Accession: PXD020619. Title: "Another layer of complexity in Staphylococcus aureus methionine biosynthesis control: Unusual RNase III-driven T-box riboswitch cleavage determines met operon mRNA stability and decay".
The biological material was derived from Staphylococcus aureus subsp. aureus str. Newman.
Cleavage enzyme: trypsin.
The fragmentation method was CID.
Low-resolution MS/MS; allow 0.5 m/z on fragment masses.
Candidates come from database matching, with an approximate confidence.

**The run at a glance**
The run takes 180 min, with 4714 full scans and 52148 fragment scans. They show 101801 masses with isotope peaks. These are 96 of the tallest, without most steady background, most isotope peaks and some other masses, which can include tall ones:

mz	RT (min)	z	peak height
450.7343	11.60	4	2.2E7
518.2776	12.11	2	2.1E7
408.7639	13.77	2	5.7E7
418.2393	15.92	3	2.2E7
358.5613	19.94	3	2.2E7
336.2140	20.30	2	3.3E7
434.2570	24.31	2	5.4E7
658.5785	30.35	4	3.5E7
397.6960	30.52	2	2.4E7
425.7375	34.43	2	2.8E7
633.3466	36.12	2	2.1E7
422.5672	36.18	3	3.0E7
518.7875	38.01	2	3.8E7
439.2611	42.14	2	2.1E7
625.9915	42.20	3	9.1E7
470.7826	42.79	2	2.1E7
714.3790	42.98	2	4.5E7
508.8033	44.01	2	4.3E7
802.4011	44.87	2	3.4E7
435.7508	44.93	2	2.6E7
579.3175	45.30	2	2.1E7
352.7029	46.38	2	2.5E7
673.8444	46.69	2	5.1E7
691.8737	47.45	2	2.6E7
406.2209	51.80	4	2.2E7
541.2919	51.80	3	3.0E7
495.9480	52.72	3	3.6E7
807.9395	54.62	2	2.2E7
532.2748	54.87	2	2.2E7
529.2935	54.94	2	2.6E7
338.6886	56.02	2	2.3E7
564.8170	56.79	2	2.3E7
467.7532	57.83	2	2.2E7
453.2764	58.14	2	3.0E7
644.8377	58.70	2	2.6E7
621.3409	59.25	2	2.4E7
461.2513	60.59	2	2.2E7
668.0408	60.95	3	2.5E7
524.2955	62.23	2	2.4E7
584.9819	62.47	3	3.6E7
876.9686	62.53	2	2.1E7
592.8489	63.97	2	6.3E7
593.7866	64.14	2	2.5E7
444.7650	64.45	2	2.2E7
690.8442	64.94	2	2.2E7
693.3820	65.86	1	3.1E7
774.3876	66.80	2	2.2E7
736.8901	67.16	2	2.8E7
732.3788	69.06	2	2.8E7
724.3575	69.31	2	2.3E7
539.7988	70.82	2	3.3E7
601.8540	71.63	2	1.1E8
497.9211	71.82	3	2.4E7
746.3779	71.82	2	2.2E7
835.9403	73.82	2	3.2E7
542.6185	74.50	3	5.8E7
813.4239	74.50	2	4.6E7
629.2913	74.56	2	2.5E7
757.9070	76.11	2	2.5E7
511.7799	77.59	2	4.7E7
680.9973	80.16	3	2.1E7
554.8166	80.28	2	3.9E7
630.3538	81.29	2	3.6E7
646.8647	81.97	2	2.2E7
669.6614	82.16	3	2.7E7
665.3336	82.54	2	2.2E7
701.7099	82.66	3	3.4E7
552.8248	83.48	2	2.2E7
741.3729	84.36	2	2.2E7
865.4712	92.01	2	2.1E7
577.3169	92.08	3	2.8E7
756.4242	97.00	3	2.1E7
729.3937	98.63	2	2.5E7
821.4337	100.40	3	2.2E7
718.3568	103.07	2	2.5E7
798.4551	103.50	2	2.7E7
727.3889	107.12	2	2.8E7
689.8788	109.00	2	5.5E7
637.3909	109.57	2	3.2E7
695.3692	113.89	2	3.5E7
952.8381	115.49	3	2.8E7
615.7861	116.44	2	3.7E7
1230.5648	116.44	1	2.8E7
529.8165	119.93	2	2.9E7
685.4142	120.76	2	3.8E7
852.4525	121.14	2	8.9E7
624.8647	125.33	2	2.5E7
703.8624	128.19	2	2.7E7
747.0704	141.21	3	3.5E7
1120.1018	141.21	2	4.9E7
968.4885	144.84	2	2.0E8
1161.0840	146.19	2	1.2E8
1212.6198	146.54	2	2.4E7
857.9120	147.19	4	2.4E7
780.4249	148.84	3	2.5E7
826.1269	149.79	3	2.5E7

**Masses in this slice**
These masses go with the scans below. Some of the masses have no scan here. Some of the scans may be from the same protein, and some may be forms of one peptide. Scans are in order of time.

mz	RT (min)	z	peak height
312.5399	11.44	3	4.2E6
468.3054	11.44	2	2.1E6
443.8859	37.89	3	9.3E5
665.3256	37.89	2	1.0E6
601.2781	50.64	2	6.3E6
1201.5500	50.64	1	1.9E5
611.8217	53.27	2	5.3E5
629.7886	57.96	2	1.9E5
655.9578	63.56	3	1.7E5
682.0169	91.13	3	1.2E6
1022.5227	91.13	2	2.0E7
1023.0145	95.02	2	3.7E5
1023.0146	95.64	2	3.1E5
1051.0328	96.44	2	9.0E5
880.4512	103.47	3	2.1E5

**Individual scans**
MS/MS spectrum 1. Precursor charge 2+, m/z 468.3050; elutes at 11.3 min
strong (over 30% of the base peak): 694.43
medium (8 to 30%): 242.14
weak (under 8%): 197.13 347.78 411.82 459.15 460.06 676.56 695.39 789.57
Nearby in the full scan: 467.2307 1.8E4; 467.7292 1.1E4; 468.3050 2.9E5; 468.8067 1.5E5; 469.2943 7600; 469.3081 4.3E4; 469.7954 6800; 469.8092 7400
Marked peaks: {"y6": 694.43, "y6²⁺": 347.78, "y7²⁺": 411.82, "b2": 242.14, "b7": 789.57, "y6 13C": 695.39}
Match: IKPHVTIK (very high)
From: Putative phosphoesterase NWMN_0885 (NWMN_0885, A6QFM5) (or a close relative)

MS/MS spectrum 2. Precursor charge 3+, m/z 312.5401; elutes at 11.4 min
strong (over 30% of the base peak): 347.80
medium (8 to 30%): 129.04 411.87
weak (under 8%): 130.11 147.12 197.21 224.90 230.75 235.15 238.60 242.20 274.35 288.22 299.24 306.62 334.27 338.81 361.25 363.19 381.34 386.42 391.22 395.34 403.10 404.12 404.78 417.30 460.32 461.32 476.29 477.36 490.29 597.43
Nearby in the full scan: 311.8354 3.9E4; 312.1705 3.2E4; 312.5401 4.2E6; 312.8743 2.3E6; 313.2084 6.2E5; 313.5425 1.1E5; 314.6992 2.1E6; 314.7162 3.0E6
Marked peaks: {"y1": 147.12, "y3": 361.25, "y4": 460.32, "y4²⁺": 230.75, "y6²⁺": 347.80, "y7²⁺": 411.87, "b4": 476.29, "b4²⁺": 238.60, "b5²⁺": 288.22, "b7²⁺": 395.34, "y1-H2O": 129.04, "y4 13C": 461.32, "b4 13C": 477.36}
Match: IKPHVTIK (very high)
From: Putative phosphoesterase NWMN_0885 (NWMN_0885, A6QFM5) (or a close relative)

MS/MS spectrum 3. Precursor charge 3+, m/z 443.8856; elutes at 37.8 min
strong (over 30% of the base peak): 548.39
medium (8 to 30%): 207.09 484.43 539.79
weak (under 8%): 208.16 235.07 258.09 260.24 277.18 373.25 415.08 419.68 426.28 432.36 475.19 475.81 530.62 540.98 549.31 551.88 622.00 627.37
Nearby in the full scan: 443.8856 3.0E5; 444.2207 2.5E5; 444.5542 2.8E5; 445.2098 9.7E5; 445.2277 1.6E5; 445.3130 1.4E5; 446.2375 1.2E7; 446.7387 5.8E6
Marked peaks: {"y7²⁺": 419.68, "y8²⁺": 484.43, "y9²⁺": 548.39, "y10²⁺": 622.00, "y10³⁺": 415.08, "b2": 235.07, "a2": 207.09}
Match: SFQEAVDSYRK (very high)
From: Putative phosphoesterase NWMN_0885 (NWMN_0885, A6QFM5) (or a close relative)

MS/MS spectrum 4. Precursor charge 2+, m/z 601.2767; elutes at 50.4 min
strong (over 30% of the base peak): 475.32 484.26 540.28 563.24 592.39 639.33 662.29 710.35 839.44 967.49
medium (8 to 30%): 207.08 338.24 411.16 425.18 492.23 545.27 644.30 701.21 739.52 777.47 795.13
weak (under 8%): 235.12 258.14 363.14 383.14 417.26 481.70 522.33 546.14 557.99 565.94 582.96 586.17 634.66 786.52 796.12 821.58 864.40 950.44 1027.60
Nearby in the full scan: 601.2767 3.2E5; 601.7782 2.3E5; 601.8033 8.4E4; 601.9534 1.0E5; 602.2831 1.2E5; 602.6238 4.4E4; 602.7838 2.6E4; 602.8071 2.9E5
Against scan 3, this peptide measures about 128.10 Da lighter. Recurring here: that scan's b2. Moved by the same mass, divided by the ion's charge: scan 3's y9²⁺ to 484.26 (y8²⁺ here), y10²⁺ to 557.99 (y9²⁺ here).
Marked peaks: {"y2": 338.24, "y3": 425.18, "y4": 540.28, "y5": 639.33, "y6": 710.35, "y7": 839.44, "y8": 967.49, "y8²⁺": 484.26, "y9²⁺": 557.99, "b2": 235.12, "b3": 363.14, "b4": 492.23, "b5": 563.24, "b6": 662.29, "b7": 777.47, "b8": 864.40, "b9": 1027.60, "y4-H2O": 522.33, "y7-H2O²⁺": 411.16, "y8-NH3": 950.44, "b5-H2O": 545.27, "b6-H2O": 644.30, "a2": 207.08, "y8-H2O²⁺ or b4-NH3": 475.32, "prec-H2O²⁺": 592.39}
Match: SFQEAVDSYR (very high)
From: Putative phosphoesterase NWMN_0885 (NWMN_0885, A6QFM5) (or a close relative)

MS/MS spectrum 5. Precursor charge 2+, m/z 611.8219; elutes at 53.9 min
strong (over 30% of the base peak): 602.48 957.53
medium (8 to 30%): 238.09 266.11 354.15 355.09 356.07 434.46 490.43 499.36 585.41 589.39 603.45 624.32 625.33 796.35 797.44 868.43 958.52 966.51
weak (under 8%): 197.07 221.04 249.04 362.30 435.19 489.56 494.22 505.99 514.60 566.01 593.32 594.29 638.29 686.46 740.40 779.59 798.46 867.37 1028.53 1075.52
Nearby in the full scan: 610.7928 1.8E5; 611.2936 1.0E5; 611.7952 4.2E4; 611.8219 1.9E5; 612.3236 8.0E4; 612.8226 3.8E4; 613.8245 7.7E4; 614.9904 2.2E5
Marked peaks: {"y5": 585.41, "y8": 957.53, "y9": 1028.53, "b2": 266.11, "b5": 638.29, "a2": 238.09, "prec-H2O²⁺": 602.48, "y8 13C": 958.52}
Match: [Carbamidomethyl]-HAPC[Carbamidomethyl]DVLVVR (very low); alternatively H[Carbamidomethyl]APC[Carbamidomethyl]DVLVVR (very low)
The doubt is over which residue is modified.
From: Putative universal stress protein SAV1710 (SAV1710, Q99TF3), if the peptide is right

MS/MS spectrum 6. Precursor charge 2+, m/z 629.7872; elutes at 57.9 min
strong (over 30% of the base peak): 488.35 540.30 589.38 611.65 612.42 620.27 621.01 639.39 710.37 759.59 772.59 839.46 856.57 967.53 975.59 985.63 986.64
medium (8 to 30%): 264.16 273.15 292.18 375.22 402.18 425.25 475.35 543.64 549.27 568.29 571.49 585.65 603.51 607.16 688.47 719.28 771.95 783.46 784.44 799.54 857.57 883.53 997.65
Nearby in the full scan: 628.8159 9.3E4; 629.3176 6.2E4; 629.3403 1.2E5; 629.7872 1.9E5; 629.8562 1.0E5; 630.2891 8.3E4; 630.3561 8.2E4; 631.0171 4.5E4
Marked peaks: {"y3": 425.25, "y4": 540.30, "y5": 639.39, "y6": 710.37, "y7": 839.46, "y8": 967.53, "b2": 292.18, "b4": 549.27, "b5": 620.27, "b6": 719.28, "y8-H2O²⁺": 475.35, "b3-H2O": 402.18, "a2": 264.16, "prec-H2O²⁺": 621.01}
Match: [Carbamidomethyl]-SFQEAVDSYR (low)
From: Putative phosphoesterase NWMN_0885 (NWMN_0885, A6QFM5) (or a close relative), if the peptide is right

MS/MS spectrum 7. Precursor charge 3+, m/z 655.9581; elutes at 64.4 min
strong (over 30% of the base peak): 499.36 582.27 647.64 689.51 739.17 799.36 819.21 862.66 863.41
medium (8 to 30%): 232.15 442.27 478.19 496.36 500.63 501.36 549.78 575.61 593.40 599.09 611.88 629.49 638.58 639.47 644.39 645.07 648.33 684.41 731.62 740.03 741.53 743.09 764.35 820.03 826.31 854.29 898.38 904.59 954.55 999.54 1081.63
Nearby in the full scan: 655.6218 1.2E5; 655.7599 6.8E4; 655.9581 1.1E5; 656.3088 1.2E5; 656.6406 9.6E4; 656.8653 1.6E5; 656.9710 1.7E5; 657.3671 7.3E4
Marked peaks: nothing assigned
Match: unassigned

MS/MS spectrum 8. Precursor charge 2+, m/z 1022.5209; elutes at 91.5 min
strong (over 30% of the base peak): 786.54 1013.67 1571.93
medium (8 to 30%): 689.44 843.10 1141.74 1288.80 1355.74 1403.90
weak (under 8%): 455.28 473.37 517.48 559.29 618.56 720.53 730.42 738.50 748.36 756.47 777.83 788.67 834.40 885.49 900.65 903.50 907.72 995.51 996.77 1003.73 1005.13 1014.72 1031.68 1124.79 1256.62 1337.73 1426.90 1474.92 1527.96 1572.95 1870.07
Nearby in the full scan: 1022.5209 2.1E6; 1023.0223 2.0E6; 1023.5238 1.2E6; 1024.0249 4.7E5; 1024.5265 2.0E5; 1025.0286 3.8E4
Marked peaks: {"y4": 517.48, "y5": 618.56, "y6": 689.44, "y7": 788.67, "y10": 1141.74, "y11": 1288.80, "y12": 1403.90, "y13": 1474.92, "y14": 1571.93, "y14²⁺": 786.54, "y15²⁺": 843.10, "y16²⁺": 907.72, "b4": 473.37, "b7": 756.47, "b8": 903.50, "b9": 1031.68, "b11": 1256.62, "b12": 1355.74, "b13": 1426.90, "b14": 1527.96, "b17": 1870.07, "y9-NH3": 996.77, "y10-NH3": 1124.79, "b4-H2O": 455.28, "b7-H2O": 738.50, "b8-H2O": 885.49, "b12-H2O": 1337.73, "y14 13C": 1572.95}
Match: TEELPADFQPQVATTQLR (very high)
From: Putative universal stress protein SAV1710 (SAV1710, Q99TF3)

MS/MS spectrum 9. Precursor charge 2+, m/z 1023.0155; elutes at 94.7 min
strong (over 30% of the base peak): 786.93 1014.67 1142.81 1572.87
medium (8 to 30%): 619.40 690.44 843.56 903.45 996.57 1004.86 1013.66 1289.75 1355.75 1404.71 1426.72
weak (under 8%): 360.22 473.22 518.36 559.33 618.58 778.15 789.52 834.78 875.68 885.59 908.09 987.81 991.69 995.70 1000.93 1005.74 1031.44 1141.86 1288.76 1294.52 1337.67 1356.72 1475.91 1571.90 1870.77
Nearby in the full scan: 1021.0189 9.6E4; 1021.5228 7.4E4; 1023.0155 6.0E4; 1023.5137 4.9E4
Against scan 8, this peptide measures about 0.99 Da heavier. Shared peaks include scan 8's b4, b8, b9, b12, b13, y14²⁺, y15²⁺ and y16²⁺.
Marked peaks: {"y4": 518.36, "y5": 619.40, "y6": 690.44, "y7": 789.52, "y9": 1014.67, "y10": 1142.81, "y11": 1289.75, "y12": 1404.71, "y13": 1475.91, "y14": 1572.87, "y14²⁺": 786.93, "y15²⁺": 843.56, "y16²⁺": 908.09, "b3": 360.22, "b4": 473.22, "b8": 903.45, "b9": 1031.44, "b12": 1355.75, "b13": 1426.72, "y9-H2O": 996.57, "y14-H2O²⁺": 778.15, "b8-H2O": 885.59, "b12-H2O": 1337.67, "b12 13C": 1356.72}
Match: TEELPADFQPQVATTQ[Deamidated]LR (high)
From: Putative universal stress protein SAV1710 (SAV1710, Q99TF3)

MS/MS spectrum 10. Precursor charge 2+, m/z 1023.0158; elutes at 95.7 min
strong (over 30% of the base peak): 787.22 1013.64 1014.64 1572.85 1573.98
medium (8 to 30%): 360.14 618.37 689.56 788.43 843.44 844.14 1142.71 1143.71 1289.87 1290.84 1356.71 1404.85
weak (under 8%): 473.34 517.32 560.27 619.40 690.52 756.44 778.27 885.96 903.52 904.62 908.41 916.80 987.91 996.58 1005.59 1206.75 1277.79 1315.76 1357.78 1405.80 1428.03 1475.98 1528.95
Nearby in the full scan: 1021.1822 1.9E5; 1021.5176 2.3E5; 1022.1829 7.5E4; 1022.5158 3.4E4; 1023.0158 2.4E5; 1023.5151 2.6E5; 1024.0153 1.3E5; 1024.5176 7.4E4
Same precursor as scan 9. A modification may sit on another residue here, which would move the fragments between the two sites. Shared peaks include that scan's b8, y10, y11, y12, y13, y14, y14²⁺ and y15²⁺.
Marked peaks: {"y4": 517.32, "y5": 618.37, "y6": 689.56, "y8": 916.80, "y9": 1013.64, "y10": 1142.71, "y11": 1289.87, "y12": 1404.85, "y13": 1475.98, "y14": 1572.85, "y14²⁺": 787.22, "y15²⁺": 843.44, "b3": 360.14, "b4": 473.34, "b7": 756.44, "b8": 903.52, "b12": 1356.71, "b14": 1528.95, "y9-NH3": 996.58, "y5 13C": 619.40, "y6 13C": 690.52, "b8 13C": 904.62, "y10 13C": 1143.71, "y11 13C": 1290.84, "b12 13C": 1357.78, "y12 13C": 1405.80, "y14 13C": 1573.98}
Match: TEELPADFQ[Deamidated]PQVATTQLR (low); alternatively TEELPADFQPQ[Deamidated]VATTQLR (very low)
The doubt is over which residue is modified.
From: Putative universal stress protein SAV1710 (SAV1710, Q99TF3)

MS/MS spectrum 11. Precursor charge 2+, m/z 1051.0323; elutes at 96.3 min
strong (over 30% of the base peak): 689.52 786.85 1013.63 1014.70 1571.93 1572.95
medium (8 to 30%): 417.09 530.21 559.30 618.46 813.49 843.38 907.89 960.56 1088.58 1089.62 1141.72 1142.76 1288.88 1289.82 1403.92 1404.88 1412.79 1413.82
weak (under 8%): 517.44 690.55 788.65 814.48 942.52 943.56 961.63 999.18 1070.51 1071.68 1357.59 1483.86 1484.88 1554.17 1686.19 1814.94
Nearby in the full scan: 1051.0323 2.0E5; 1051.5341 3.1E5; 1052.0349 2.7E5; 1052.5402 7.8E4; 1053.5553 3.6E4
Against scan 8, this peptide measures about 57.02 Da heavier. The peaks in common include that scan's y7, y10, y11, y12, y14, y14²⁺, y15²⁺ and y16²⁺. Moved by the same mass: that scan's b4 to 530.21, b7 to 813.49, b8 to 960.56, b9 to 1088.58, b12 to 1412.79.
Marked peaks: {"y4": 517.44, "y5": 618.46, "y6": 689.52, "y7": 788.65, "y9": 1013.63, "y10": 1141.72, "y11": 1288.88, "y12": 1403.92, "y14": 1571.93, "y14²⁺": 786.85, "y15²⁺": 843.38, "y16²⁺": 907.89, "b3": 417.09, "b4": 530.21, "b7": 813.49, "b8": 960.56, "b9": 1088.58, "b12": 1412.79, "b13": 1483.86, "b8-H2O": 942.52, "b8-NH3": 943.56, "b9-H2O": 1070.51, "y6 13C": 690.55, "b7 13C": 814.48, "b8 13C": 961.63, "y9 13C": 1014.70, "b9 13C": 1089.62, "y10 13C": 1142.76, "y11 13C": 1289.82, "y12 13C": 1404.88, "b12 13C": 1413.82, "y14 13C": 1572.95}
Match: [Carbamidomethyl]-TEELPADFQPQVATTQLR (moderate)
From: Putative universal stress protein SAV1710 (SAV1710, Q99TF3), if the peptide is right

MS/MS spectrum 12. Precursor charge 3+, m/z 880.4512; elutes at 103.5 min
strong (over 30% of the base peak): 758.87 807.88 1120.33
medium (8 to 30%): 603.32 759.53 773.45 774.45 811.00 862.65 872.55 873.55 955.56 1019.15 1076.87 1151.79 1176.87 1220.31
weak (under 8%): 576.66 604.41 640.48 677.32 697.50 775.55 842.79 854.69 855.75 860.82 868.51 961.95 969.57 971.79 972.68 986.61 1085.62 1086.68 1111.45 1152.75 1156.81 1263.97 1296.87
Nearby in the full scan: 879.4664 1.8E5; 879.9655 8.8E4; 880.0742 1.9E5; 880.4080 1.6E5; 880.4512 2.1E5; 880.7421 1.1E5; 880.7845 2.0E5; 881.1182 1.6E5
Marked peaks: {"y8": 955.56, "y10": 1151.79, "y11²⁺": 640.48, "y12²⁺": 697.50, "y14²⁺": 811.00, "y15²⁺": 860.82, "y18²⁺": 1019.15, "y19²⁺": 1076.87, "y20²⁺": 1120.33, "y22²⁺": 1220.31, "y23²⁺": 1263.97, "b6": 603.32, "y22-H2O³⁺": 807.88, "y21²⁺ or b22²⁺": 1176.87, "b6 13C": 604.41, "y10 13C": 1152.75}
Match: LSSISDDDSVNLNKPVTFANAYLR (very high)
From: Uncharacterized protein (NWMN_1670, A0A0H3K933)

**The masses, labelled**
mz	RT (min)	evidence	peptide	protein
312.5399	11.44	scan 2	IKPHVTIK	NWMN_0885 (or a close relative)
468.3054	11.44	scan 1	IKPHVTIK	NWMN_0885 (or a close relative)
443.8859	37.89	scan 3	SFQEAVDSYRK	NWMN_0885 (or a close relative)
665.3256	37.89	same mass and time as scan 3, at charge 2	SFQEAVDSYRK	NWMN_0885 (or a close relative)
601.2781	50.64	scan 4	SFQEAVDSYR	NWMN_0885 (or a close relative)
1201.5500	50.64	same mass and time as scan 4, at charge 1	SFQEAVDSYR	NWMN_0885 (or a close relative)
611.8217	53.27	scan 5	[Carbamidomethyl]-HAPC[Carbamidomethyl]DVLVVR (only a guess)	SAV1710, if the peptide is right
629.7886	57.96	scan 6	[Carbamidomethyl]-SFQEAVDSYR (only a guess)	NWMN_0885 (or a close relative), if the peptide is right
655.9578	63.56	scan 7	unknown	-
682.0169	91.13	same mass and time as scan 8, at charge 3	TEELPADFQPQVATTQLR	SAV1710
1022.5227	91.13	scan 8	TEELPADFQPQVATTQLR	SAV1710
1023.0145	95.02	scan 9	TEELPADFQPQVATTQ[Deamidated]LR	SAV1710
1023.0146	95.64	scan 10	TEELPADFQ[Deamidated]PQVATTQLR (site uncertain)	SAV1710
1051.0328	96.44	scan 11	[Carbamidomethyl]-TEELPADFQPQVATTQLR (uncertain)	SAV1710, if the peptide is right
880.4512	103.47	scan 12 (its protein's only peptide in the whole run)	LSSISDDDSVNLNKPVTFANAYLR	Uncharacterized protein (A0A0H3K933) (rests on one peptide)

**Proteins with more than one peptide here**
- Scans 1, 2, 3 and 4: 3 peptides of Putative phosphoesterase NWMN_0885 (NWMN_0885, A6QFM5). These scans cover residues 12-22 and 31-38 of its 169 residues. Each could also come from a close relative. Scan 6 may belong here too.